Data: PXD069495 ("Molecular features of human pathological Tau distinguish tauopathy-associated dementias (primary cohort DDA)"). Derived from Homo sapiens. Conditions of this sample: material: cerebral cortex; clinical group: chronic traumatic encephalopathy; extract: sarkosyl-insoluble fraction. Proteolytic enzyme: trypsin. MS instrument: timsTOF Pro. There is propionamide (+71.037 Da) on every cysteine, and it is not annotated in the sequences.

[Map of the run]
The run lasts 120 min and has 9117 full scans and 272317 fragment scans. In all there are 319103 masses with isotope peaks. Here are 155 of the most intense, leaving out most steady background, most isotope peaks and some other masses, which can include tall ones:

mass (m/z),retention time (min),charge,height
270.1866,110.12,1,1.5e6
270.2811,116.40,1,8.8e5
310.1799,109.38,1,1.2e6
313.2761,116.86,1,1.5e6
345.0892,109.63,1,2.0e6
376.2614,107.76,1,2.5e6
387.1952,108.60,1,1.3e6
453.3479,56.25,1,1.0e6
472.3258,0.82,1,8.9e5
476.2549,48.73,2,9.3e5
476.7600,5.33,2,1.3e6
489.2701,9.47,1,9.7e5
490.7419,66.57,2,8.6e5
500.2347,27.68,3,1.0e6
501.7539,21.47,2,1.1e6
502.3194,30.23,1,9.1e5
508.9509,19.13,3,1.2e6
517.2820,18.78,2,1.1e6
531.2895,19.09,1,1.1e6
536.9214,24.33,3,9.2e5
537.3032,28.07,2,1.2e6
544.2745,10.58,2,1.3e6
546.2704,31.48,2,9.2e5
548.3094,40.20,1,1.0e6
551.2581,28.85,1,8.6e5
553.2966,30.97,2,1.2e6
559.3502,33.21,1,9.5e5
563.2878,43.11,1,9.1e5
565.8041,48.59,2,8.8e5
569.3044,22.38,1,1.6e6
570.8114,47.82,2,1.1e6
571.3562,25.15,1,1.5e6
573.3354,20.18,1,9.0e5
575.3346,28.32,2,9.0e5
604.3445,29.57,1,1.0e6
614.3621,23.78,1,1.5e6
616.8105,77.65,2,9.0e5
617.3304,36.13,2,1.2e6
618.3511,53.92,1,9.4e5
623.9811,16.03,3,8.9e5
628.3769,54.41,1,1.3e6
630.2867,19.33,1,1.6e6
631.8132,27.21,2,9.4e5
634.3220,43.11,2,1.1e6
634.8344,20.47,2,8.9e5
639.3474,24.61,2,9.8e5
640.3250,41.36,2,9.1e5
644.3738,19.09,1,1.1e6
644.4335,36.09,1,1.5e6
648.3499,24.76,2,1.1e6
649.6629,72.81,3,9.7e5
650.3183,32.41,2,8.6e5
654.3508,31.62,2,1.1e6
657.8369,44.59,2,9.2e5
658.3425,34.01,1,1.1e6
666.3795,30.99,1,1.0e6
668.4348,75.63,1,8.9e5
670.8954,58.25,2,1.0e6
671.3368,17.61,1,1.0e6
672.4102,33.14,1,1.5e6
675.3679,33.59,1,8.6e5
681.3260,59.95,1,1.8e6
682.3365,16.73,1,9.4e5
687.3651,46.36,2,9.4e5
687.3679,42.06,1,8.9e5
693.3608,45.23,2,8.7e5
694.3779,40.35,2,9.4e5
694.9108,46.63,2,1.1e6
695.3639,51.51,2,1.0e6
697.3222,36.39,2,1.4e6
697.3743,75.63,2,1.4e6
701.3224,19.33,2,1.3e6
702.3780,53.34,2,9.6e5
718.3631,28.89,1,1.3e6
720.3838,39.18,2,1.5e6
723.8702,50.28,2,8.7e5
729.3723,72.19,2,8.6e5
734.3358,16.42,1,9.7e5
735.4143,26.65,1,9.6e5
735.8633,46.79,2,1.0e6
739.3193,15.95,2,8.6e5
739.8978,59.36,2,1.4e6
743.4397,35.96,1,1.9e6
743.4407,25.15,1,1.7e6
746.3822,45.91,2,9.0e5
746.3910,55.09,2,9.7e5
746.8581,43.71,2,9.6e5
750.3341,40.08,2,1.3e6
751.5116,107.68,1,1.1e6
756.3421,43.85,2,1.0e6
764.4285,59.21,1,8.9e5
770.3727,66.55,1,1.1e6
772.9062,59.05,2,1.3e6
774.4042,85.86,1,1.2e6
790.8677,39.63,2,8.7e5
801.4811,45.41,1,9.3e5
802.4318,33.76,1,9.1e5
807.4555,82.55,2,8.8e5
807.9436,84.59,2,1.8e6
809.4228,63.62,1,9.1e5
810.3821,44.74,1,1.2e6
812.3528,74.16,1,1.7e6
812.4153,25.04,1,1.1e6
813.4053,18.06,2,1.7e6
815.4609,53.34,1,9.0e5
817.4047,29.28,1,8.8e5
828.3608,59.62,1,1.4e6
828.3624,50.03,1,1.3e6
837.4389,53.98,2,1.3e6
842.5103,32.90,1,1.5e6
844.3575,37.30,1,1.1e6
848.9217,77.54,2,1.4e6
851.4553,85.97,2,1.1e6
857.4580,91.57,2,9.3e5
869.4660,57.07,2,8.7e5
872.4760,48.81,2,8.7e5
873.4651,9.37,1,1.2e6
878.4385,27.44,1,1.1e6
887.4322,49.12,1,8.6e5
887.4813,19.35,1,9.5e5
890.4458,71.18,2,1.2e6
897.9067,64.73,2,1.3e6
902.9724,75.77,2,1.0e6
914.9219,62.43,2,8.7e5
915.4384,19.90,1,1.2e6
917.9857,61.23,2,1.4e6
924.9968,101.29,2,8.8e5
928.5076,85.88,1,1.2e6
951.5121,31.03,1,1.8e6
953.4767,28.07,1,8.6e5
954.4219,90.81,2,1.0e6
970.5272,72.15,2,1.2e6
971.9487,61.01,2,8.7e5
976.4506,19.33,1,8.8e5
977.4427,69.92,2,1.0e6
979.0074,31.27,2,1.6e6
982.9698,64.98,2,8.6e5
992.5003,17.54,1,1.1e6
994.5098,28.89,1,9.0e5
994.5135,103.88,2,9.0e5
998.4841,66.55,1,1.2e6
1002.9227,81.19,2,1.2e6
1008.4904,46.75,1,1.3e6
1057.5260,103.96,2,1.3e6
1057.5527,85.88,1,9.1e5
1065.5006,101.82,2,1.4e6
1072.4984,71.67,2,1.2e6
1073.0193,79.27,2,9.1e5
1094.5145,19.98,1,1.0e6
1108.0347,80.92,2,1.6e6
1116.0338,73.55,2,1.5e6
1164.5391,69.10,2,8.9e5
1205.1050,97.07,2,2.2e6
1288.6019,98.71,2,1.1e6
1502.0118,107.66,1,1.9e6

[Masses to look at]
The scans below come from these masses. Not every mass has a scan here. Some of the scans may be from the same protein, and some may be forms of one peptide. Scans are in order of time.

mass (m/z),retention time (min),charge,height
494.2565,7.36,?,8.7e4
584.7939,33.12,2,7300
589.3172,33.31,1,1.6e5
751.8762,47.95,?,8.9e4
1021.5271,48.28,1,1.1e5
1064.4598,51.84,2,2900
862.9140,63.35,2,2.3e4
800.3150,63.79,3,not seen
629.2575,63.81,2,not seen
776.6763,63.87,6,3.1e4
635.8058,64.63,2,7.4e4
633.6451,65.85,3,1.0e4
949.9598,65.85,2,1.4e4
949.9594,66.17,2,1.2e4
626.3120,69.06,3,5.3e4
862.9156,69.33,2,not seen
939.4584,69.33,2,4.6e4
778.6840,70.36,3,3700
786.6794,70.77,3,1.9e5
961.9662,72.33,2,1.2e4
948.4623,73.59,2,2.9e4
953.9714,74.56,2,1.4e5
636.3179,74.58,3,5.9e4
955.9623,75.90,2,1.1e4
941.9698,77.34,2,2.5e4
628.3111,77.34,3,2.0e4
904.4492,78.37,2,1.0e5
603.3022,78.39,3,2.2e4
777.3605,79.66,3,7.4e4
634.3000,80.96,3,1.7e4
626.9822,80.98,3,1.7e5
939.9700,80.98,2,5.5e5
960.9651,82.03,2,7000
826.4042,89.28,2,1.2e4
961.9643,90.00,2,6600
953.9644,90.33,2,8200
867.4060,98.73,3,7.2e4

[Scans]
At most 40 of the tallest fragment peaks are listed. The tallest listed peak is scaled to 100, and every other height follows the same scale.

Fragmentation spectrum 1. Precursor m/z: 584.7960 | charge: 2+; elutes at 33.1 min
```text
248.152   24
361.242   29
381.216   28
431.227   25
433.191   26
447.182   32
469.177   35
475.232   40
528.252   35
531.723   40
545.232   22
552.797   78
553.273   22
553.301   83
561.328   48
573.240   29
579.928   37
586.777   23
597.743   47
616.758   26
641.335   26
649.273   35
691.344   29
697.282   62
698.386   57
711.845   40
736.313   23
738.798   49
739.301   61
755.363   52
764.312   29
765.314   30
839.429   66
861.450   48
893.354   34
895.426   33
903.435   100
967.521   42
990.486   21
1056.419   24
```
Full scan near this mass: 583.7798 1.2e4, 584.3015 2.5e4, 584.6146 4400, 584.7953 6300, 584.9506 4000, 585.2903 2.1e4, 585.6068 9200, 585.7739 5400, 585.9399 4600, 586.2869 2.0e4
Assigned peaks:
m/z 248.152: b2-H2O
m/z 381.216: y3
m/z 528.252: b4
m/z 552.797: p-CH4SO^2
m/z 553.301: p-CH4SO^2+i
m/z 641.335: b5
m/z 839.429: y7-CH4SO
m/z 903.435: y7
m/z 967.521: y8-CH4SO
Top candidate: HKFDLM[+15.9949]YAK
Est. probability: 55%
Also possible: -

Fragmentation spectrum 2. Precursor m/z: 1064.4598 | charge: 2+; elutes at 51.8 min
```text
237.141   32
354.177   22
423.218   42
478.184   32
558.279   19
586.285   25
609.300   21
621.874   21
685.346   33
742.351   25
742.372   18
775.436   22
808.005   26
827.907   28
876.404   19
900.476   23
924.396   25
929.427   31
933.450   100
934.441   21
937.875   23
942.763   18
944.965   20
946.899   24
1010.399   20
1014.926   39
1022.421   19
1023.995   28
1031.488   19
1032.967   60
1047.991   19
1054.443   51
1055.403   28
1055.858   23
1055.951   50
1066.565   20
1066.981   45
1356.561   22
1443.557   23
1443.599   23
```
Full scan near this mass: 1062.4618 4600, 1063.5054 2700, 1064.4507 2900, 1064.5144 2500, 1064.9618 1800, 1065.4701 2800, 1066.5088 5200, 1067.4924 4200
Assigned peaks:
m/z 423.218: b3
m/z 586.285: b4
m/z 609.300: y5
m/z 685.346: b5
m/z 742.372: b6
m/z 924.396: y8
m/z 937.875: y16-NH3^2
m/z 1014.926: y17^2
m/z 1055.951: p-NH3^2
m/z 1443.557: y13
Top candidate: VHWYVGEGM[+15.9949]EEGEFSEAR
Est. probability: 80%
Also possible: -

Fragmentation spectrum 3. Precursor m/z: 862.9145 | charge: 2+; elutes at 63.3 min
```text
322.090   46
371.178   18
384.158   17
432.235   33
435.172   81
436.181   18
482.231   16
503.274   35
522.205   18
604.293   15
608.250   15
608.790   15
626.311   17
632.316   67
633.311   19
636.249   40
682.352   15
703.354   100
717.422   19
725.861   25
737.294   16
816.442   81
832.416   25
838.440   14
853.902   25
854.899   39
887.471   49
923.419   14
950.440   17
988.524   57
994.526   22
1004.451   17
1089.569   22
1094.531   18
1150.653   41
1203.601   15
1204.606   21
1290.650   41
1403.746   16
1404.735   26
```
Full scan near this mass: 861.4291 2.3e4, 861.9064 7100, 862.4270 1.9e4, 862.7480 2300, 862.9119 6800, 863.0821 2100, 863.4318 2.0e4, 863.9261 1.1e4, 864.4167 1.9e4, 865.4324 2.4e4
Assigned peaks:
m/z 322.090: b2
m/z 371.178: b3-CH4SO
m/z 432.235: y3
m/z 435.172: b3
m/z 503.274: y4
m/z 522.205: b4
m/z 608.250: a5
m/z 632.316: y5
m/z 636.249: b5
m/z 703.354: y6
m/z 737.294: b6
m/z 816.442: y7
m/z 853.902: p-H2O^2
m/z 887.471: y8
m/z 988.524: y9
m/z 1004.451: b9-H2O
m/z 1089.569: y10
m/z 1203.601: y11
m/z 1204.606: y11+i
m/z 1290.650: y12
m/z 1403.746: y13
Top candidate: CM[+15.9949]LSNTTAIAEAWAR
Est. probability: 99%
Also possible: -

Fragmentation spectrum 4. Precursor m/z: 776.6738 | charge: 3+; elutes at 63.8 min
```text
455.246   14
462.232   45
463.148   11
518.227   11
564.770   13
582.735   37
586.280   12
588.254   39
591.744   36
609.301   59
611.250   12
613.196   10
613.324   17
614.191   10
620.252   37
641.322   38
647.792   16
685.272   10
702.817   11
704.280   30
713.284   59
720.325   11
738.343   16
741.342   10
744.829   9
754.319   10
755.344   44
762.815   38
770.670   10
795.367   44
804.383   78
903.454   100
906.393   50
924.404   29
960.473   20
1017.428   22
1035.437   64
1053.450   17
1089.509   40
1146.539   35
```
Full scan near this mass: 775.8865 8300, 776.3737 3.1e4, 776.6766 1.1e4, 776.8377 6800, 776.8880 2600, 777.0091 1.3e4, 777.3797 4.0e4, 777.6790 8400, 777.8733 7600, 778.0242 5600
Assigned peaks: no assignments
Top candidate: unknown

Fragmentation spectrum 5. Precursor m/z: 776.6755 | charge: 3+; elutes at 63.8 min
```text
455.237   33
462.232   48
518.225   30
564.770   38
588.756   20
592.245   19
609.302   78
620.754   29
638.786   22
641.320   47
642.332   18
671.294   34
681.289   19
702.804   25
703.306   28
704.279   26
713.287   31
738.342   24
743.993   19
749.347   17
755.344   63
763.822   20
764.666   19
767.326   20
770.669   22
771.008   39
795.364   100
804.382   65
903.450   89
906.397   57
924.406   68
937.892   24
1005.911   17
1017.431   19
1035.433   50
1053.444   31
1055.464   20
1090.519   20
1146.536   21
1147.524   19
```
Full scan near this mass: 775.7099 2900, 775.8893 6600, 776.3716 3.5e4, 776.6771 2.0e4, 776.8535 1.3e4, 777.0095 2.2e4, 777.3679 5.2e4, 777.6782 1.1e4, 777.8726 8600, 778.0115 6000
Assigned peaks:
m/z 455.237: b4
m/z 462.232: y4
m/z 518.225: y9^2
m/z 564.770: b10-H2O^2
m/z 609.302: y5
m/z 641.320: b5
m/z 702.804: b12^2
m/z 703.306: b12^2+i
m/z 704.279: y13-H2O^2
m/z 713.287: y13^2
m/z 738.342: y6
m/z 755.344: p-CH4SO^3
m/z 767.326: b13^2
m/z 770.669: p-H2O^3
m/z 771.008: p-NH3^3
m/z 795.364: y7
m/z 804.382: b6
m/z 903.450: b7
m/z 906.397: y8-H2O
m/z 924.406: y8
m/z 1005.911: y17^2
m/z 1017.431: y9-H2O
m/z 1035.433: y9
m/z 1055.464: y18^2
m/z 1146.536: b10
Top candidate: AFVHWYVGEGM[+15.9949]E[-18.0106]EGEFSEAR
Est. probability: 80%
Also possible: AFVHWYVGE[-18.0106]GM[+15.9949]EEGEFSEAR, probability 5%
The peaks do not settle the modification site.

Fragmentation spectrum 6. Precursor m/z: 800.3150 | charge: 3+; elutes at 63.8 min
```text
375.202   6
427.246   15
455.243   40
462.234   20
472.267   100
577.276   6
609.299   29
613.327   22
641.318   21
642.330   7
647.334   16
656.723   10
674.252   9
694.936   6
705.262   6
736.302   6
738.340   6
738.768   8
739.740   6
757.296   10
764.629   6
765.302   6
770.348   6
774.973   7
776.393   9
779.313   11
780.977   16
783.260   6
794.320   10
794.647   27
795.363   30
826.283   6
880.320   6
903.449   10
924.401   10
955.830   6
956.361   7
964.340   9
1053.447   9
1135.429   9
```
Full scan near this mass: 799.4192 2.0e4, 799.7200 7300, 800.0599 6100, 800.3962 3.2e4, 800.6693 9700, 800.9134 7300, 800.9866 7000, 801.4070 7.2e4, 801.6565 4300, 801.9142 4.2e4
Assigned peaks:
m/z 375.202: y3
m/z 427.246: a4
m/z 455.243: b4
m/z 462.234: y4
m/z 609.299: y5
m/z 613.327: a5
m/z 641.318: b5
m/z 738.340: y6
m/z 739.740: y13-H2O^2
m/z 794.320: p-H2O^3
m/z 794.647: p-NH3^3
m/z 795.363: y7
m/z 903.449: b7
m/z 924.401: y8
m/z 964.340: y16-NH3^2
m/z 1053.447: y9
Top candidate: AFVHWYVGEGM[+15.9949]EEGEFSEAR with an iron(III) ion in place of three protons (+52.911 Da) (unlocalised)
Est. probability: 90%
Also possible: -

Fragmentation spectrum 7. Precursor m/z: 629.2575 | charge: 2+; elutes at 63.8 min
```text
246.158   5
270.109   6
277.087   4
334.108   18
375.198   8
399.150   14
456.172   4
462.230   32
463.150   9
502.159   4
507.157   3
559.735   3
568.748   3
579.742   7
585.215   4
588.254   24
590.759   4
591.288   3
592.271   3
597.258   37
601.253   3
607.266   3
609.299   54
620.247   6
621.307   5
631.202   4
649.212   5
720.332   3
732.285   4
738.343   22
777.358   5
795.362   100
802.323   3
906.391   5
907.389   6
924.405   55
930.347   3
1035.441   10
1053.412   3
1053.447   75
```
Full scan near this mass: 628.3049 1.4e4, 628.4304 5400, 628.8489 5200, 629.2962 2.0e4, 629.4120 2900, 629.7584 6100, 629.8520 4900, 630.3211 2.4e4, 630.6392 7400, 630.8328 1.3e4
Against scan 6, the neutral mass is about 1141.42 Da lighter. Shared peaks include scan 6's y3, y4, y5, y6, y7, y8 and y9.
Assigned peaks:
m/z 246.158: y2
m/z 270.109: b3-CH4SO
m/z 277.087: internal M[+15.9949]E
m/z 334.108: b3
m/z 375.198: y3
m/z 399.150: b4-CH4SO
m/z 456.172: b5-CH4SO
m/z 462.230: y4
m/z 463.150: b4
m/z 502.159: b5-H2O
m/z 585.215: b6-CH4SO
m/z 591.288: y5-H2O
m/z 592.271: y5-NH3
m/z 597.258: p-CH4SO^2
m/z 609.299: y5
m/z 620.247: p-H2O^2
m/z 631.202: b6-H2O
m/z 649.212: b6
m/z 720.332: y6-H2O
m/z 732.285: b7-CH4SO
m/z 738.343: y6
m/z 777.358: y7-H2O
m/z 795.362: y7
m/z 906.391: y8-H2O
m/z 924.405: y8
m/z 1035.441: y9-H2O
m/z 1053.447: y9
Top candidate: GM[+15.9949]EEGEFSEAR
Est. probability: 99%
Also possible: -

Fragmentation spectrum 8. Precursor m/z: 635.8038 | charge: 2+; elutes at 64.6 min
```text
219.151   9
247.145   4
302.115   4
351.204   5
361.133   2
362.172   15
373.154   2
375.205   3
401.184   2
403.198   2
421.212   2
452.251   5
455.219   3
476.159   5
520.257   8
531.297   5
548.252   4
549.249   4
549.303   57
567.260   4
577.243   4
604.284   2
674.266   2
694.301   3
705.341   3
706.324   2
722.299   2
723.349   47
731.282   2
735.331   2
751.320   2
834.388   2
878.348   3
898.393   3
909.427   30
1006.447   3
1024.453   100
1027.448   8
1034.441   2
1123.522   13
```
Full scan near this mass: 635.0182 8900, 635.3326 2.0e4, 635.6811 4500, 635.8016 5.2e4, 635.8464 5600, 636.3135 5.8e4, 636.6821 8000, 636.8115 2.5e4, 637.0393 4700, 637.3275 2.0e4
Assigned peaks:
m/z 219.151: a2
m/z 247.145: b2
m/z 302.115: internal DW
m/z 351.204: y3
m/z 361.133: internal WC
m/z 362.172: b3
m/z 373.154: internal CPT
m/z 401.184: internal VDW
m/z 403.198: internal PTGF
m/z 452.251: y4
m/z 455.219: y7^2
m/z 476.159: internal DWC
m/z 520.257: a4
m/z 531.297: y5-H2O
m/z 548.252: b4
m/z 549.303: y5
m/z 694.301: a5
m/z 705.341: y6-H2O
m/z 706.324: y6-NH3
m/z 722.299: b5
m/z 723.349: y6
m/z 909.427: y7
m/z 1006.447: y8-H2O
m/z 1024.453: y8
m/z 1123.522: y9
Top candidate: FVDWCPTGFK
Est. probability: 99%
Also possible: -

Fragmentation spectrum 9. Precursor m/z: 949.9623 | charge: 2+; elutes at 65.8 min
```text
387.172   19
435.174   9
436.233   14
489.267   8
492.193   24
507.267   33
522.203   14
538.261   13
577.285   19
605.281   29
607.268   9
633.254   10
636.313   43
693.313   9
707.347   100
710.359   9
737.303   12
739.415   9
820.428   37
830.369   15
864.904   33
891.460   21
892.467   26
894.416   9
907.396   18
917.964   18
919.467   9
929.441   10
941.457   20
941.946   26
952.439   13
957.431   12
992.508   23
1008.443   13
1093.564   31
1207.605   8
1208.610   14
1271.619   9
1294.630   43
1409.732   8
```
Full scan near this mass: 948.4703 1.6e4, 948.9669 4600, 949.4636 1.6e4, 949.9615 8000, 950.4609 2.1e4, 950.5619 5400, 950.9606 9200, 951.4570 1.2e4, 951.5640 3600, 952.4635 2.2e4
Assigned peaks:
m/z 435.174: internal CM[+15.9949]L
m/z 436.233: y3
m/z 492.193: b4
m/z 507.267: y4
m/z 522.203: internal CM[+15.9949]LS
m/z 577.285: a5
m/z 605.281: b5
m/z 636.313: y5
m/z 707.347: y6
m/z 820.428: y7
m/z 864.904: y15^2
m/z 891.460: y8
m/z 907.396: b8
m/z 917.964: p-CH4SO^2
m/z 941.457: p-NH3^2
m/z 992.508: y9
m/z 1008.443: b9
m/z 1093.564: y10
m/z 1207.605: y11
m/z 1294.630: y12
Top candidate: AVCM[+15.9949]LSNTTAIAEAW[+3.9949]AR
Est. probability: 85%
Also possible: -

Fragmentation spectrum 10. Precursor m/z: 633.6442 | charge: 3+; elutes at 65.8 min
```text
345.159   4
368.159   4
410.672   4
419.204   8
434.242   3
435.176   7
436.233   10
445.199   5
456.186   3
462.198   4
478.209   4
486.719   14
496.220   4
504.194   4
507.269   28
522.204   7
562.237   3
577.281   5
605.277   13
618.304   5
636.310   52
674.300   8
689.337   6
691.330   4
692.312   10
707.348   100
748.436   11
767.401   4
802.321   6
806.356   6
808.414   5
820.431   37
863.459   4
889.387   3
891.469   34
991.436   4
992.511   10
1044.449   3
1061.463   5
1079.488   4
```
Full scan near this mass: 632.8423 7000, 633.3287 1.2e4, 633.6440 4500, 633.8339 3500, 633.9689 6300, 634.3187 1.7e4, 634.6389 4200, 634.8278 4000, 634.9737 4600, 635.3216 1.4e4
Same neutral mass as scan 9, in a different charge state and at about the same time. The peaks in common include that scan's b5, y3, y4, y5, y6, y7, y8 and y9.
Assigned peaks:
m/z 345.159: b3
m/z 419.204: y3-NH3
m/z 435.176: internal CM[+15.9949]L
m/z 436.233: y3
m/z 462.198: internal AEAW[+3.9949]
m/z 507.269: y4
m/z 522.204: internal CM[+15.9949]LS
m/z 577.281: a5
m/z 605.277: b5
m/z 618.304: y5-H2O
m/z 636.310: y5
m/z 674.300: b6-H2O
m/z 689.337: y6-H2O
m/z 692.312: b6
m/z 707.348: y6
m/z 806.356: b7
m/z 820.431: y7
m/z 889.387: b8-H2O
m/z 891.469: y8
m/z 992.511: y9
m/z 1079.488: b10
Top candidate: AVCM[+15.9949]LSNTTAIAEAW[+3.9949]AR
Est. probability: 85%
Also possible: -

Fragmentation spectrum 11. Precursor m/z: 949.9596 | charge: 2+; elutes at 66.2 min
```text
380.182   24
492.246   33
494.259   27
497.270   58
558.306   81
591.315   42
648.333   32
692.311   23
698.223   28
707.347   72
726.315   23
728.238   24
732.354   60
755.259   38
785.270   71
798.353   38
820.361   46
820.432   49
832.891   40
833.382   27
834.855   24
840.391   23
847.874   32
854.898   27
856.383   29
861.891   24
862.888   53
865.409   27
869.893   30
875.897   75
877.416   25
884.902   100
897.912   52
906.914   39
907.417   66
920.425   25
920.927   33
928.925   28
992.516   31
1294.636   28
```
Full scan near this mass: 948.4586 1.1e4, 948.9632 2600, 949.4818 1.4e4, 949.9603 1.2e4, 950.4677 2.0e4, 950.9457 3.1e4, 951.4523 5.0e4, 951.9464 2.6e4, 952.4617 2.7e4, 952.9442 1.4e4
Assigned peaks:
m/z 692.311: b6
m/z 707.347: y6
m/z 820.432: y7
m/z 992.516: y9
m/z 1294.636: y12
Top candidate: AVCM[+15.9949]LSNTTAIAEAW[+3.9949]AR
Est. probability: 35%
Also possible: -

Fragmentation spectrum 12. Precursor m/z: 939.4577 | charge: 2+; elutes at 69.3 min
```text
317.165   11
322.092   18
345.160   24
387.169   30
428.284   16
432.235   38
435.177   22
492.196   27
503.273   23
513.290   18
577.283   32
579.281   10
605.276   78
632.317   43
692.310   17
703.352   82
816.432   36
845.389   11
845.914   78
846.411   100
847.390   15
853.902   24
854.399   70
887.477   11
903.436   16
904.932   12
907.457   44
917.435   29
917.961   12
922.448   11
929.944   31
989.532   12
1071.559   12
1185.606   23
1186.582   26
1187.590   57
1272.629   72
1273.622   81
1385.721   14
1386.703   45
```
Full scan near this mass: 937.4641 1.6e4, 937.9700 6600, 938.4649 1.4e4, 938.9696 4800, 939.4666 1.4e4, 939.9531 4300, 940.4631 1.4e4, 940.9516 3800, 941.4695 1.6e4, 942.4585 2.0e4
Relative to scan 9, the neutral mass is about 21.01 Da lighter. Shared peaks include scan 9's b4 and b5. Shifted by that mass, divided by the ion's charge: that scan's y11 to 1186.582, y12 to 1273.622, y15^2 to 854.399.
Assigned peaks:
m/z 317.165: a3
m/z 322.092: internal CM[+15.9949]
m/z 345.160: b3
m/z 387.169: internal EAW
m/z 432.235: y3
m/z 492.196: b4
m/z 503.273: y4
m/z 577.283: a5
m/z 605.276: b5
m/z 632.317: y5
m/z 692.310: b6
m/z 703.352: y6
m/z 816.432: y7
m/z 845.389: y15-H2O^2
m/z 854.399: y15^2
m/z 887.477: y8
m/z 1071.559: y10-H2O
m/z 1186.582: y11
m/z 1273.622: y12
m/z 1386.703: y13
Top candidate: AVCM[+15.9949]LSN[-17.0265]TTAIAEAWAR
Est. probability: 75%
Also possible: -

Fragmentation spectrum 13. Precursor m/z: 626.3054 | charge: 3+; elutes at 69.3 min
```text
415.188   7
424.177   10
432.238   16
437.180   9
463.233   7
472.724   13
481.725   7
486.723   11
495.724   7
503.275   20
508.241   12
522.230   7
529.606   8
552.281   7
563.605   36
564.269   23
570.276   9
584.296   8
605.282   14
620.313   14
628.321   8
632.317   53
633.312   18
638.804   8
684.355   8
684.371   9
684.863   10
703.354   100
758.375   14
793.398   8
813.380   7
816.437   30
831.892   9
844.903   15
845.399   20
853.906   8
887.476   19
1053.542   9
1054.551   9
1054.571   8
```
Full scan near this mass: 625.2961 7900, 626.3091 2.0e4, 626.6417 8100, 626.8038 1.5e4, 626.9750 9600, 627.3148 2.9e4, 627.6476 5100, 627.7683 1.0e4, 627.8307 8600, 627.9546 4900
Assigned peaks:
m/z 432.238: y3
m/z 503.275: y4
m/z 584.296: y11-H2O^2
m/z 605.282: b5
m/z 632.317: y5
m/z 684.355: y13-H2O^2
m/z 703.354: y6
m/z 758.375: y14-NH3^2
m/z 816.437: y7
m/z 844.903: y15-H2O^2
m/z 845.399: y15-NH3^2
m/z 853.906: y15^2
m/z 887.476: y8
m/z 1053.542: y10-H2O
m/z 1054.551: y10-H2O+i
Top candidate: AVCM[+15.9949]LSNT[-18.0106]TAIAEAWAR
Est. probability: 35%
Also possible: AVCM[+15.9949]LSNTT[-18.0106]AIAEAWAR, probability 35%; AVCM[+15.9949]LS[-18.0106]NTTAIAEAWAR, probability 20%
The peaks do not settle the modification site.

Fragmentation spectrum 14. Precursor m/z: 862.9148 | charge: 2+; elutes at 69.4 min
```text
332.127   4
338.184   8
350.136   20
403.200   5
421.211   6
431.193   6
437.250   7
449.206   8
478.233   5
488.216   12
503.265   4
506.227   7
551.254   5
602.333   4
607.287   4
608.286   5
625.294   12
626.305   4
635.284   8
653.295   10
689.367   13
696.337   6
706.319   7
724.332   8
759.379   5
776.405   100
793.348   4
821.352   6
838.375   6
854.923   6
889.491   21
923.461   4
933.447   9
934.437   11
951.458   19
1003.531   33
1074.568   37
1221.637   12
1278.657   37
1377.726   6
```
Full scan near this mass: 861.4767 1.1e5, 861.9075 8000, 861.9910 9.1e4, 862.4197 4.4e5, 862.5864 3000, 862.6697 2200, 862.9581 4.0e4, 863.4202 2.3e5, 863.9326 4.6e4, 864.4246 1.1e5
Assigned peaks:
m/z 503.265: y4
Top candidate: CM[+15.9949]LSNTTAIAEAWAR
Est. probability: 60%
Also possible: SKDTM[+15.9949]EQVTLENWK, probability 10%
More than one sequence is compatible with the scan.

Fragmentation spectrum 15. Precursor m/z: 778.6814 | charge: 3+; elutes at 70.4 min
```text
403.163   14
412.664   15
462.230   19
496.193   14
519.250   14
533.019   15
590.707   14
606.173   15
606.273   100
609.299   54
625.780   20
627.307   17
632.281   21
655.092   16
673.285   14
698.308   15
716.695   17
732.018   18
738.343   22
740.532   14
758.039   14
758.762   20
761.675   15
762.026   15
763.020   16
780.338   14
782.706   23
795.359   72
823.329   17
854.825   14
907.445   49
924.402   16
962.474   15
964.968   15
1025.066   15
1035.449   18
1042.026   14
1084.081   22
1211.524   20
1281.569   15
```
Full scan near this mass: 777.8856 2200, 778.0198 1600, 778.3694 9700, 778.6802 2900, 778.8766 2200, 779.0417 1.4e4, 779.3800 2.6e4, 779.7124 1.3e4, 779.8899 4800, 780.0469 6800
Assigned peaks:
m/z 462.230: y4
m/z 609.299: y5
m/z 627.307: b5-H2O
m/z 632.281: b11-H2O^2
m/z 738.343: y6
m/z 795.359: y7
m/z 907.445: b7
m/z 924.402: y8
m/z 1281.569: b11
Top candidate: AFVHW[+3.9949]YVGEGMEEGEFSEAR
Est. probability: 35%
Also possible: -

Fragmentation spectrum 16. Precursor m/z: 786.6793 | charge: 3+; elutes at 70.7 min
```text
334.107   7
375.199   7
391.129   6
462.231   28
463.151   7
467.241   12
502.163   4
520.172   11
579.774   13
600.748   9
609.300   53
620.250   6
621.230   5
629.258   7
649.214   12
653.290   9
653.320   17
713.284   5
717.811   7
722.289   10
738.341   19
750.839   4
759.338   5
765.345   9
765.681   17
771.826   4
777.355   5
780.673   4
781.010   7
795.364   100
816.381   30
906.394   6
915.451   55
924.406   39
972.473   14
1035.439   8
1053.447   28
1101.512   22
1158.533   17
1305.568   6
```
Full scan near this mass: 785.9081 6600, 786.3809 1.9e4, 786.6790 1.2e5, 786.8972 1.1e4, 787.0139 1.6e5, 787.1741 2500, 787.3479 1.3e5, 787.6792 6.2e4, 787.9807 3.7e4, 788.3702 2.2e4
Assigned peaks: no assignments
Top candidate: not identified

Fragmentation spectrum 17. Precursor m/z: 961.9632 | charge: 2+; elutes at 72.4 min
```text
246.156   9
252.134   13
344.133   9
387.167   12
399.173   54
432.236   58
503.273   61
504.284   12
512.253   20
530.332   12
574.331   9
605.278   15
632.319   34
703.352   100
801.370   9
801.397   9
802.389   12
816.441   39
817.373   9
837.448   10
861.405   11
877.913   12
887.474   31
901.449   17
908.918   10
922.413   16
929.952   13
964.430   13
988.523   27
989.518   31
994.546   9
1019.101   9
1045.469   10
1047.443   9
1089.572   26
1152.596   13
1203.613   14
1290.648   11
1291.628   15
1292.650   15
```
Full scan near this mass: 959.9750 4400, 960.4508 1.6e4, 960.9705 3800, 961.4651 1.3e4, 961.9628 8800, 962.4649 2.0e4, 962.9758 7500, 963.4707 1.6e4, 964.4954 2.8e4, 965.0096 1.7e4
Relative to scan 3, the neutral mass is about 198.10 Da heavier. Recurring here: scan 3's y5, y6, y7, y8, y9, y10, y11 and y12.
Assigned peaks:
m/z 246.156: y2
m/z 387.167: internal EAW
m/z 432.236: y3
m/z 503.273: y4
m/z 632.319: y5
m/z 703.352: y6
m/z 816.441: y7
m/z 887.474: y8
m/z 988.523: y9
m/z 989.518: y9+i
m/z 1089.572: y10
m/z 1203.613: y11
m/z 1290.648: y12
Top candidate: [+27.9949]-AVCM[+15.9949]LSNTTAIAEAWAR
Est. probability: 75%
Also possible: AVCM[+15.9949]LS[+27.9949]NTTAIAEAWAR, probability 10%
The peaks do not settle the modification site.

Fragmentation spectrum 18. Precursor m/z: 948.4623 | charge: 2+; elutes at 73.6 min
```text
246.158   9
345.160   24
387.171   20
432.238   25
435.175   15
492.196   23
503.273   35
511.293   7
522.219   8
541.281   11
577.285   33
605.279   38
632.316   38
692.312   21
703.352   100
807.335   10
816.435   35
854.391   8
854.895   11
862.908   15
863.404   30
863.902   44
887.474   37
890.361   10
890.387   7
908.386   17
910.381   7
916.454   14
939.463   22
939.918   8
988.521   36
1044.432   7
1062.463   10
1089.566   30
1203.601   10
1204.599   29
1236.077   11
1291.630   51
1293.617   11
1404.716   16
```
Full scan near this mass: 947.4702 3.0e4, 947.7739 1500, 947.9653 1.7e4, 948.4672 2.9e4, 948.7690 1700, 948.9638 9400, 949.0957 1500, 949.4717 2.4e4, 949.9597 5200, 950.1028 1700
Compared with scan 9, the neutral mass is about 3.00 Da lighter. The peaks in common include that scan's b4 and b5. Shifted by that mass, divided by the ion's charge: scan 9's y11 to 1204.599, y12 to 1291.630, y15^2 to 863.404.
Assigned peaks:
m/z 246.158: y2
m/z 345.160: b3
m/z 432.238: y3
m/z 435.175: internal CM[+15.9949]L
m/z 492.196: b4
m/z 503.273: y4
m/z 541.281: b5-CH4SO
m/z 577.285: a5
m/z 605.279: b5
m/z 632.316: y5
m/z 692.312: b6
m/z 703.352: y6
m/z 807.335: b7
m/z 816.435: y7
m/z 854.391: y15-H2O^2
m/z 854.895: y15-NH3^2
m/z 863.404: y15^2
m/z 863.902: y15^2+i
m/z 887.474: y8
m/z 908.386: b8
m/z 916.454: p-CH4SO^2
m/z 988.521: y9
m/z 1062.463: b10-H2O
m/z 1089.566: y10
m/z 1204.599: y11
m/z 1291.630: y12
m/z 1404.716: y13
Top candidate: AVCM[+15.9949]LSN[+0.9840]TTAIAEAWAR
Est. probability: 99%
Also possible: -

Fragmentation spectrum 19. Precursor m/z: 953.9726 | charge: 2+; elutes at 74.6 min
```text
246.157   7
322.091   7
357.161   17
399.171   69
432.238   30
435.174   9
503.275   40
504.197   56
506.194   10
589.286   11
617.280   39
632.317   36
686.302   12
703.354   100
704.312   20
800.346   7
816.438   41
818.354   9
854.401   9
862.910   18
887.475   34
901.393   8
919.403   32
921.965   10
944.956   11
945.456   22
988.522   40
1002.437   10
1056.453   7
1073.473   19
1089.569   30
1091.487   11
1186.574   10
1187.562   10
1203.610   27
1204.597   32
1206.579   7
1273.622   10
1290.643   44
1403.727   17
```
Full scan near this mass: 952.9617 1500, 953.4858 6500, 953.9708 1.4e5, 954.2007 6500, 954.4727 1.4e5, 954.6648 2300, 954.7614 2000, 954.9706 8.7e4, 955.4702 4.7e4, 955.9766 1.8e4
Against scan 18, the neutral mass is about 11.02 Da heavier. Shared peaks include that scan's y3, y4, y5, y6, y7, y8, y9 and y10. Shifted by that mass: scan 18's b7 to 818.354, b8 to 919.403.
Assigned peaks:
m/z 246.157: y2
m/z 432.238: y3
m/z 503.275: y4
m/z 504.197: b4
m/z 589.286: a5
m/z 617.280: b5
m/z 632.317: y5
m/z 686.302: b6-H2O
m/z 703.354: y6
m/z 704.312: b6
m/z 800.346: b7-H2O
m/z 816.438: y7
m/z 818.354: b7
m/z 887.475: y8
m/z 901.393: b8-H2O
m/z 919.403: b8
m/z 944.956: p-H2O^2
m/z 945.456: p-NH3^2
m/z 988.522: y9
m/z 1002.437: b9-H2O
m/z 1073.473: b10-H2O
m/z 1089.569: y10
m/z 1091.487: b10
m/z 1203.610: y11
m/z 1273.622: y12-NH3
m/z 1290.643: y12
m/z 1403.727: y13
Top candidate: [+27.9949]-AVCMLSNTTAIAEAWAR
Est. probability: 90%
Also possible: -

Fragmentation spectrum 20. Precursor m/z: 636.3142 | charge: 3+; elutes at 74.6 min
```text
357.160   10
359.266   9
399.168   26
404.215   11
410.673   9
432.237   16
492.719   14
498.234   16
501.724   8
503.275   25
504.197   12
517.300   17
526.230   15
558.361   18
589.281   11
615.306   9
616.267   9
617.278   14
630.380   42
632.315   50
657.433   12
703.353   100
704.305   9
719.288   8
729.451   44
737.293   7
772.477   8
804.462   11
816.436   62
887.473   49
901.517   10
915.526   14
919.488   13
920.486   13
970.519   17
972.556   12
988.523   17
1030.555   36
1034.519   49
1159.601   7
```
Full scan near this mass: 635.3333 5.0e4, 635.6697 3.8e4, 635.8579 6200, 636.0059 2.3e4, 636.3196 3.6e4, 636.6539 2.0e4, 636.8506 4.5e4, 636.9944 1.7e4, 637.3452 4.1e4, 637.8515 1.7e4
Same neutral mass as scan 19, at another charge and at about the same time. The peaks in common include scan 19's b6, y3, y4, y5, y6, y7, y8 and y9.
Assigned peaks:
m/z 432.237: y3
m/z 503.275: y4
m/z 504.197: b4
m/z 589.281: a5
m/z 617.278: b5
m/z 632.315: y5
m/z 703.353: y6
m/z 704.305: b6
m/z 816.436: y7
m/z 887.473: y8
m/z 970.519: y9-H2O
m/z 988.523: y9
Top candidate: [+27.9949]-AVCMLSNTTAIAEAWAR
Est. probability: 60%
Also possible: -

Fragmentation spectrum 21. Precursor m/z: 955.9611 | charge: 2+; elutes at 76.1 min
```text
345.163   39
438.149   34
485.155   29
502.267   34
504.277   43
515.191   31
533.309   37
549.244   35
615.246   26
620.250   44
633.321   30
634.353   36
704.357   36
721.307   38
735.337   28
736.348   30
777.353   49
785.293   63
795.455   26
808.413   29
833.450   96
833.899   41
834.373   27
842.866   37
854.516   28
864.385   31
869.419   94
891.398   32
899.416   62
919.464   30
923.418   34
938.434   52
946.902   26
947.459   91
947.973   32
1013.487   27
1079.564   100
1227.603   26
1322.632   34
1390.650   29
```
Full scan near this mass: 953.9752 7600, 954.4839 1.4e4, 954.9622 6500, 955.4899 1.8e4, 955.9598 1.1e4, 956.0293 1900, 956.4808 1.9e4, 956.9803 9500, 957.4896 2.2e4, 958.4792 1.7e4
Assigned peaks:
m/z 345.163: b3
m/z 735.337: y6
m/z 891.398: b8
m/z 919.464: y8
m/z 947.459: p-NH3^2
m/z 1322.632: y12
Top candidate: AVCMLSNTTAIAEAW[+31.9898]AR
Est. probability: 35%
Also possible: -

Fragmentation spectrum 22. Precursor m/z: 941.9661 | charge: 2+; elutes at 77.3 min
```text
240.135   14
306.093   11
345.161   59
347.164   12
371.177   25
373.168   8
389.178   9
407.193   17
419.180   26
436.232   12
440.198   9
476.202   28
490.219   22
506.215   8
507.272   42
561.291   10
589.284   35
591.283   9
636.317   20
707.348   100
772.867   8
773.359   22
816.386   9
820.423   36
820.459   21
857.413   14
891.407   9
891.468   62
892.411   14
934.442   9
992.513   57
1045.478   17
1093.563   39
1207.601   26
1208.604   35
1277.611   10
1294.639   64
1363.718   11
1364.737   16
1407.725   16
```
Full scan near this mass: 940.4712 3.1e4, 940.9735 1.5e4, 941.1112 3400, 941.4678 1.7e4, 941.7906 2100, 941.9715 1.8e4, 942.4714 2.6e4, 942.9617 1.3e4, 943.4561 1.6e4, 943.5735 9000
Compared with scan 9, this peptide measures about 15.99 Da lighter. Shared peaks include that scan's y5, y6, y7, y8, y9, y10, y11 and y12. Shifted by that mass: scan 9's b4 to 476.202, b5 to 589.284, b8 to 891.407.
Assigned peaks:
m/z 306.093: internal CM
m/z 345.161: b3
m/z 419.180: internal CML
m/z 436.232: y3
m/z 476.202: b4
m/z 507.272: y4
m/z 561.291: a5
m/z 589.284: b5
m/z 636.317: y5
m/z 707.348: y6
m/z 820.423: y7
m/z 891.407: b8
m/z 891.468: y8
m/z 992.513: y9
m/z 1045.478: b10-H2O
m/z 1093.563: y10
m/z 1207.601: y11
m/z 1208.604: y11+i
m/z 1277.611: y12-NH3
m/z 1294.639: y12
m/z 1407.725: y13
Top candidate: AVCMLSNTTAIAEAW[+3.9949]AR
Est. probability: 85%
Also possible: -

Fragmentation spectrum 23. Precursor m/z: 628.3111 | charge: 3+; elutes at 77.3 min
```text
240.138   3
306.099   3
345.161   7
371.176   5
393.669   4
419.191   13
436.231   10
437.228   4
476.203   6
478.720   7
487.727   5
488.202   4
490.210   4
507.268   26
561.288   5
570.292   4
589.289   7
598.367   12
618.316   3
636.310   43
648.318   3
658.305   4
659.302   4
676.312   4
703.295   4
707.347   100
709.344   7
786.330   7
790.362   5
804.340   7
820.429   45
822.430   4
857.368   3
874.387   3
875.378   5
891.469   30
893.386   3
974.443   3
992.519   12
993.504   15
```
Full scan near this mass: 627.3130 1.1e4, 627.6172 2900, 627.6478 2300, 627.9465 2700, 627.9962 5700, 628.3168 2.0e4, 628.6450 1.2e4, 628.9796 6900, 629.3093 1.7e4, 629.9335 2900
The same neutral mass as scan 22, in a different charge state and at about the same time. Recurring here: scan 22's b5, y3, y4, y5, y6, y7, y8 and y9.
Assigned peaks:
m/z 345.161: b3
m/z 436.231: y3
m/z 437.228: y8-H2O^2
m/z 476.203: b4
m/z 507.268: y4
m/z 561.288: a5
m/z 589.289: b5
m/z 636.310: y5
m/z 648.318: a6
m/z 658.305: b6-H2O
m/z 676.312: b6
m/z 707.347: y6
m/z 790.362: b7
m/z 820.429: y7
m/z 874.387: b8-NH3
m/z 891.469: y8
m/z 974.443: b9-H2O
m/z 992.519: y9
Top candidate: AVCMLSNTTAIAEAW[+3.9949]AR
Est. probability: 85%
Also possible: -

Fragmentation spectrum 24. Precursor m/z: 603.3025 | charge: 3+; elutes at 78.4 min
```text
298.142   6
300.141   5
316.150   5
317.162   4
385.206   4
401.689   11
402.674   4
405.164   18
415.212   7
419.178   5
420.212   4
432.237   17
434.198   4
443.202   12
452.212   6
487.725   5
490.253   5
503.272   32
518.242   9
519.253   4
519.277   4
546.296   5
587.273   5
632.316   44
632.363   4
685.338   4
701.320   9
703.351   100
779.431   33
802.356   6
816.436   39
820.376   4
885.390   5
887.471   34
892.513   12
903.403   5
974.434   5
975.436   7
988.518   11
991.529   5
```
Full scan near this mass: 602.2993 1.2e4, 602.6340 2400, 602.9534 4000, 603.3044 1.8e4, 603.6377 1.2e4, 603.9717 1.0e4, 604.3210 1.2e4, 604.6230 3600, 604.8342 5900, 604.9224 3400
Against scan 23, the neutral mass is about 75.03 Da lighter. Shifted by that mass: scan 23's y4 to 432.237 (y3 here), y6 to 632.316 (y5 here), y8 to 816.436 (y7 here).
Assigned peaks:
m/z 385.206: internal AIAE
m/z 405.164: b3
m/z 415.212: y3-NH3
m/z 419.178: internal CML
m/z 432.237: y3
m/z 490.253: a4
m/z 503.272: y4
m/z 518.242: b4
m/z 587.273: b5-H2O
m/z 632.316: y5
m/z 685.338: y6-H2O
m/z 701.320: b6-H2O
m/z 703.351: y6
m/z 802.356: b7-H2O
m/z 816.436: y7
m/z 820.376: b7
m/z 887.471: y8
m/z 903.403: b8-H2O
m/z 974.434: b9-H2O
m/z 975.436: b9-NH3
m/z 988.518: y9
Top candidate: VCMLSNTTAIAEAWAR
Est. probability: 99%
Also possible: -

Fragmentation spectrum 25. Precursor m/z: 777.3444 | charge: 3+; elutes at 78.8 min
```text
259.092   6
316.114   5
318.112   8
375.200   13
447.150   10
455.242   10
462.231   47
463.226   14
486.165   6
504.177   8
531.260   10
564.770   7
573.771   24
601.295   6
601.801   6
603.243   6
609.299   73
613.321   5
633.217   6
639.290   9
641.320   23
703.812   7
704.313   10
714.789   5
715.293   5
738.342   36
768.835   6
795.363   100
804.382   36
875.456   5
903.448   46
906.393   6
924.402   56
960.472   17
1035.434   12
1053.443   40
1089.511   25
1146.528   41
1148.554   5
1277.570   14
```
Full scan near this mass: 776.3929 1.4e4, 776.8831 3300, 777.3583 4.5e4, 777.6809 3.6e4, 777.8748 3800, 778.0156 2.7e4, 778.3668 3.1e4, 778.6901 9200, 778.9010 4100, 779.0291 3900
Relative to scan 6, this peptide measures about 68.91 Da lighter. Recurring here: that scan's b7, y3, y4, y5, y6, y7, y8 and y9.
Assigned peaks:
m/z 259.092: internal EE
m/z 316.114: internal EEG
m/z 318.112: internal EGM
m/z 375.200: y3
m/z 447.150: internal EGME
m/z 455.242: b4
m/z 462.231: y4
m/z 564.770: b10-H2O^2
m/z 573.771: b10^2
m/z 609.299: y5
m/z 613.321: a5
m/z 639.290: b11^2
m/z 641.320: b5
m/z 703.812: b12^2
m/z 704.313: b12^2+i
m/z 738.342: y6
m/z 795.363: y7
m/z 804.382: b6
m/z 875.456: a7
m/z 903.448: b7
m/z 906.393: y8-H2O
m/z 924.402: y8
m/z 960.472: b8
m/z 1035.434: y9-H2O
m/z 1053.443: y9
m/z 1089.511: b9
m/z 1146.528: b10
m/z 1277.570: b11
Top candidate: AFVHWYVGEGMEEGEFSEAR
Est. probability: 99%
Also possible: -

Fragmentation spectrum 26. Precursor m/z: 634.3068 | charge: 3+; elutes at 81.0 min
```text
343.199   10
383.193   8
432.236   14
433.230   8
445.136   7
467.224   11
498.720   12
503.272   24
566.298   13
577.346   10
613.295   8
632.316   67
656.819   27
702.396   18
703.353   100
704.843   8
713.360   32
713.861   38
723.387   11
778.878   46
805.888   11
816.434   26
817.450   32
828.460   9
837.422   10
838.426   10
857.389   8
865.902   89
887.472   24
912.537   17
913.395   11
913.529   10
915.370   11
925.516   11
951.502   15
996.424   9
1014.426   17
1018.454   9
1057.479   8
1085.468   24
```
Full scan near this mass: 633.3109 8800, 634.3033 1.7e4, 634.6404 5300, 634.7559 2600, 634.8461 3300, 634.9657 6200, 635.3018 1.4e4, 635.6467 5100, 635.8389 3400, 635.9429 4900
Assigned peaks: no assignments
Top candidate: no reliable match

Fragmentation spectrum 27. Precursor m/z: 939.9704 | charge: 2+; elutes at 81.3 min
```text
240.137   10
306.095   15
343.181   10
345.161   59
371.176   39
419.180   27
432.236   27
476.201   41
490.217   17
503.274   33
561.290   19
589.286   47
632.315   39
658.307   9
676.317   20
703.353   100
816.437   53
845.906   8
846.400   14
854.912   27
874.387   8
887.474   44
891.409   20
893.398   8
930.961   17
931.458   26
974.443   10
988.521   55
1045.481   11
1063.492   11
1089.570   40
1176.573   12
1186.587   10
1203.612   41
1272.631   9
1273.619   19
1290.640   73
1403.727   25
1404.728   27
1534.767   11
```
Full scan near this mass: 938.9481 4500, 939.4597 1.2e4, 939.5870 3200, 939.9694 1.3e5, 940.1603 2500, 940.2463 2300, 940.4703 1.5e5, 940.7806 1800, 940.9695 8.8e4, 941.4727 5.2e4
Against scan 23, the neutral mass is about 3.99 Da lighter. Recurring here: that scan's b3, b4, b5 and b6. Shifted by that mass: that scan's y3 to 432.236, y4 to 503.274, y5 to 632.315, y6 to 703.353, y7 to 816.437.
Assigned peaks:
m/z 306.095: internal CM
m/z 345.161: b3
m/z 419.180: internal CML
m/z 432.236: y3
m/z 476.201: b4
m/z 503.274: y4
m/z 561.290: a5
m/z 589.286: b5
m/z 632.315: y5
m/z 658.307: b6-H2O
m/z 676.317: b6
m/z 703.353: y6
m/z 816.437: y7
m/z 845.906: y15-H2O^2
m/z 846.400: y15-NH3^2
m/z 854.912: y15^2
m/z 874.387: b8-NH3
m/z 887.474: y8
m/z 891.409: b8
m/z 930.961: p-H2O^2
m/z 931.458: p-NH3^2
m/z 974.443: b9-H2O
m/z 988.521: y9
m/z 1045.481: b10-H2O
m/z 1063.492: b10
m/z 1089.570: y10
m/z 1176.573: b11
m/z 1186.587: y11-NH3
m/z 1203.612: y11
m/z 1272.631: y12-H2O
m/z 1273.619: y12-NH3
m/z 1290.640: y12
m/z 1403.727: y13
m/z 1404.728: y13+i
m/z 1534.767: y14
Top candidate: AVCMLSNTTAIAEAWAR
Est. probability: 99%
Also possible: -

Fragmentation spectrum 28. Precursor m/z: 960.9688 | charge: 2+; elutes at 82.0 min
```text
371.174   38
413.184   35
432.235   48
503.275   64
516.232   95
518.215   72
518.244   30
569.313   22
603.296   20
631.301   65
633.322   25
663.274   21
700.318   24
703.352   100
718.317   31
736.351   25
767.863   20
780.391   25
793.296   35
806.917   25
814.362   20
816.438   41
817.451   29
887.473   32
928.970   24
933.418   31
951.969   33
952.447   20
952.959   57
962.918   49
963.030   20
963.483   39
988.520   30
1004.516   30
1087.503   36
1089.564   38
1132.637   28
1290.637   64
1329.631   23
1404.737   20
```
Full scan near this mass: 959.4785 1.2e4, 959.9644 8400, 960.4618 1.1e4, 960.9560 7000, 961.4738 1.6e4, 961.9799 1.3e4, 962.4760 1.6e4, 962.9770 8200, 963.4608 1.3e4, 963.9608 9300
Against scan 18, the neutral mass is about 25.01 Da heavier. Shared peaks include that scan's y3, y4, y6, y7, y8, y9 and y10. Moved by the same mass: scan 18's b8 to 933.418.
Assigned peaks:
m/z 371.174: b3
m/z 432.235: y3
m/z 503.275: y4
m/z 518.215: b4
m/z 603.296: a5
m/z 631.301: b5
m/z 700.318: b6-H2O
m/z 703.352: y6
m/z 718.317: b6
m/z 814.362: b7-H2O
m/z 816.438: y7
m/z 887.473: y8
m/z 928.970: p-CH4SO^2
m/z 933.418: b8
m/z 951.969: p-H2O^2
m/z 952.447: p-NH3^2
m/z 988.520: y9
m/z 1087.503: b10-H2O
m/z 1089.564: y10
m/z 1290.637: y12
Top candidate: [+26.0157]-AVCM[+15.9949]LSNTTAIAEAWAR
Est. probability: 90%
Also possible: -

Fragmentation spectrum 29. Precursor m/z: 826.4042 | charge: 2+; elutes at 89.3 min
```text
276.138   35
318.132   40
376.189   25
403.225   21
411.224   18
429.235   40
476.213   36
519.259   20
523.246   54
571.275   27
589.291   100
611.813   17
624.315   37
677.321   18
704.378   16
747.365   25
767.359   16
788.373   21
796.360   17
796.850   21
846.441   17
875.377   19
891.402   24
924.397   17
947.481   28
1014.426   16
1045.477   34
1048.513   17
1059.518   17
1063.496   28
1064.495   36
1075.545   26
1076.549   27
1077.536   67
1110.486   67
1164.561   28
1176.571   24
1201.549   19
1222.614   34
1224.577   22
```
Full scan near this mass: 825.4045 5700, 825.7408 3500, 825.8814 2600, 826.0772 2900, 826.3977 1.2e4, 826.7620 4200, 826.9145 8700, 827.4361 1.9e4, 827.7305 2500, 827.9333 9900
Compared with scan 27, the neutral mass is about 227.13 Da lighter. Shared peaks include that scan's b5, b8, b10 and b11. Shifted by that mass: that scan's y4 to 276.138 (y2 here), y6 to 476.213 (y4 here).
Assigned peaks:
m/z 276.138: y2
m/z 476.213: y4
m/z 571.275: b5-H2O
m/z 589.291: b5
m/z 891.402: b8
m/z 1045.477: b10-H2O
m/z 1063.496: b10
m/z 1064.495: b10+i
m/z 1176.571: b11
Top candidate: AVCMLSNTTAIAEAW
Est. probability: 65%
Also possible: -

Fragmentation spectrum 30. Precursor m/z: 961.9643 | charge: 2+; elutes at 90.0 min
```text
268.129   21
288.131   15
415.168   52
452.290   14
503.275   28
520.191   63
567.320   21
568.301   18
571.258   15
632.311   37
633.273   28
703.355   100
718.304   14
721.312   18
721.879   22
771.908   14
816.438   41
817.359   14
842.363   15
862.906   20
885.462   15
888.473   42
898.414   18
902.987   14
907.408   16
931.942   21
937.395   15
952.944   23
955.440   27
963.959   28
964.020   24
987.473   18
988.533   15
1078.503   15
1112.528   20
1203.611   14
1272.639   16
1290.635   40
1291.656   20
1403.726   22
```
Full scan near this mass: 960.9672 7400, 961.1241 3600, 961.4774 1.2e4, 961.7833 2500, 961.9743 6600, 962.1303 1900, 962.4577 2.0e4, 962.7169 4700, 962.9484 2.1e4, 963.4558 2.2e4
Relative to scan 19, the neutral mass is about 15.98 Da heavier. Recurring here: scan 19's y4, y5, y6, y7, y9, y11, y12 and y13. Moved by the same mass: that scan's b4 to 520.191, b5 to 633.273.
Assigned peaks:
m/z 503.275: y4
m/z 520.191: b4
m/z 632.311: y5
m/z 633.273: b5
m/z 703.355: y6
m/z 816.438: y7
m/z 862.906: y15^2
m/z 952.944: p-H2O^2
m/z 988.533: y9
m/z 1203.611: y11
m/z 1272.639: y12-H2O
m/z 1290.635: y12
m/z 1403.726: y13
Top candidate: [+27.9949]-AVCM[+15.9949]LSNTTAIAEAWAR
Est. probability: 90%
Also possible: -

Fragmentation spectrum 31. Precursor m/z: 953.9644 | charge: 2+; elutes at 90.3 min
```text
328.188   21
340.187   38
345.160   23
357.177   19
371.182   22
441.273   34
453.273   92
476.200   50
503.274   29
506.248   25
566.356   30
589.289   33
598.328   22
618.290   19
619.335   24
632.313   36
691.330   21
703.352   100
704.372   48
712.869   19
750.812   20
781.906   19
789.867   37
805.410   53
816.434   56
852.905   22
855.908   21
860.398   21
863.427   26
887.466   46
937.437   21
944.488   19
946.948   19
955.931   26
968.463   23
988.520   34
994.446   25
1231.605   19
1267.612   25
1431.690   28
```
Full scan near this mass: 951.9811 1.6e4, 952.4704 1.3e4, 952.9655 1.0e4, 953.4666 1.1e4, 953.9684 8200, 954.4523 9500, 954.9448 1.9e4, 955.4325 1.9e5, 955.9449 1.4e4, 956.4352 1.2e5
The same precursor as scan 19, but 16 min later. A modification may sit on another residue here, which would move the fragments between the two sites. Shared peaks include that scan's y4, y5, y6, y7, y8 and y9.
Assigned peaks:
m/z 345.160: b3
m/z 476.200: b4
m/z 503.274: y4
m/z 589.289: b5
m/z 632.313: y5
m/z 703.352: y6
m/z 816.434: y7
m/z 860.398: y15-NH3^2
m/z 887.466: y8
m/z 988.520: y9
m/z 1231.605: y11
Top candidate: AVCMLSNT[+27.9949]TAIAEAWAR
Est. probability: 85%
Also possible: -

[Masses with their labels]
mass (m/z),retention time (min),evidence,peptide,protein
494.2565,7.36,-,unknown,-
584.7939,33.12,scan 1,HKFDLM[+15.9949]YAK (uncertain),"TUBA1B (or a close relative), if the peptide is right"
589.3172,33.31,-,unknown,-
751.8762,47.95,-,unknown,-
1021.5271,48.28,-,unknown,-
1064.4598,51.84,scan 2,VHWYVGEGM[+15.9949]EEGEFSEAR (uncertain),"TUBA1B (or a close relative), if the peptide is right"
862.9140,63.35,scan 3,CM[+15.9949]LSNTTAIAEAWAR,TUBA1B (or a close relative)
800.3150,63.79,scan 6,AFVHWYVGEGM[+15.9949]EEGEFSEAR with an iron(III) ion in place of three protons (+52.911 Da) (unlocalised),TUBA1B (or a close relative)
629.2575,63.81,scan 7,GM[+15.9949]EEGEFSEAR,TUBA1B (or a close relative)
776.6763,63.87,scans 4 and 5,AFVHWYVGEGM[+15.9949]E[-18.0106]EGEFSEAR (site uncertain),TUBA1B (or a close relative)
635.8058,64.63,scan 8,FVDWCPTGFK,TUBA1B (or a close relative)
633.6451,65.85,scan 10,AVCM[+15.9949]LSNTTAIAEAW[+3.9949]AR,TUBA1B (or a close relative)
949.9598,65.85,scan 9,AVCM[+15.9949]LSNTTAIAEAW[+3.9949]AR,TUBA1B (or a close relative)
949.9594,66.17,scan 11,AVCM[+15.9949]LSNTTAIAEAW[+3.9949]AR (only a guess),"TUBA1B (or a close relative), if the peptide is right"
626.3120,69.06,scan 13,AVCM[+15.9949]LSNT[-18.0106]TAIAEAWAR (site uncertain),TUBA1B (or a close relative)
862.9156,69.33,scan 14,CM[+15.9949]LSNTTAIAEAWAR (uncertain),"TUBA1B (or a close relative), if the peptide is right"
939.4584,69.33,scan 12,AVCM[+15.9949]LSN[-17.0265]TTAIAEAWAR (uncertain),"TUBA1B (or a close relative), if the peptide is right"
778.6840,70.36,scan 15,AFVHW[+3.9949]YVGEGMEEGEFSEAR (only a guess),"TUBA1B (or a close relative), if the peptide is right"
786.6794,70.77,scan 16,unknown,-
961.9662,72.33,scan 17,[+27.9949]-AVCM[+15.9949]LSNTTAIAEAWAR (site uncertain),TUBA1B (or a close relative)
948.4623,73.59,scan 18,AVCM[+15.9949]LSN[+0.9840]TTAIAEAWAR,TUBA1B (or a close relative)
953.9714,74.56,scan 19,[+27.9949]-AVCMLSNTTAIAEAWAR,TUBA1B (or a close relative)
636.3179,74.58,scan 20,[+27.9949]-AVCMLSNTTAIAEAWAR (uncertain),"TUBA1B (or a close relative), if the peptide is right"
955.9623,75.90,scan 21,AVCMLSNTTAIAEAW[+31.9898]AR (only a guess),"TUBA1B (or a close relative), if the peptide is right"
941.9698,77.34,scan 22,AVCMLSNTTAIAEAW[+3.9949]AR,TUBA1B (or a close relative)
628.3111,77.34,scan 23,AVCMLSNTTAIAEAW[+3.9949]AR,TUBA1B (or a close relative)
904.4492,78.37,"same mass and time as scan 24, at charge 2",VCMLSNTTAIAEAWAR,TUBA1B (or a close relative)
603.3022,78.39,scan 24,VCMLSNTTAIAEAWAR,TUBA1B (or a close relative)
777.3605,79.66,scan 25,AFVHWYVGEGMEEGEFSEAR,TUBA1B (or a close relative)
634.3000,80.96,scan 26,unknown,-
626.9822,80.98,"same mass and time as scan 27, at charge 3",AVCMLSNTTAIAEAWAR,TUBA1B (or a close relative)
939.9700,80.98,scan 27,AVCMLSNTTAIAEAWAR,TUBA1B (or a close relative)
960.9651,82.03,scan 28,[+26.0157]-AVCM[+15.9949]LSNTTAIAEAWAR,TUBA1B (or a close relative)
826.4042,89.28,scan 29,AVCMLSNTTAIAEAW (uncertain),"TUBA1B (or a close relative), if the peptide is right"
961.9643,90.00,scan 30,[+27.9949]-AVCM[+15.9949]LSNTTAIAEAWAR,TUBA1B (or a close relative)
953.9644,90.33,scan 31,AVCMLSNT[+27.9949]TAIAEAWAR,TUBA1B (or a close relative)
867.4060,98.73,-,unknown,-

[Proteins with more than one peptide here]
- Scans 3, 5, 6, 7, 8, 9, 10, 13, 17, 18, 19, 22, 23, 24, 25, 27, 28, 30 and 31: 6 peptides of Tubulin alpha-1B chain (TUBA1B, P68363). These scans cover residues 343-352, 374-390 and 403-422 of its 451 residues. Each could also come from a close relative. Scans 1, 2, 11, 12, 14, 15, 20, 21 and 29 may belong here too.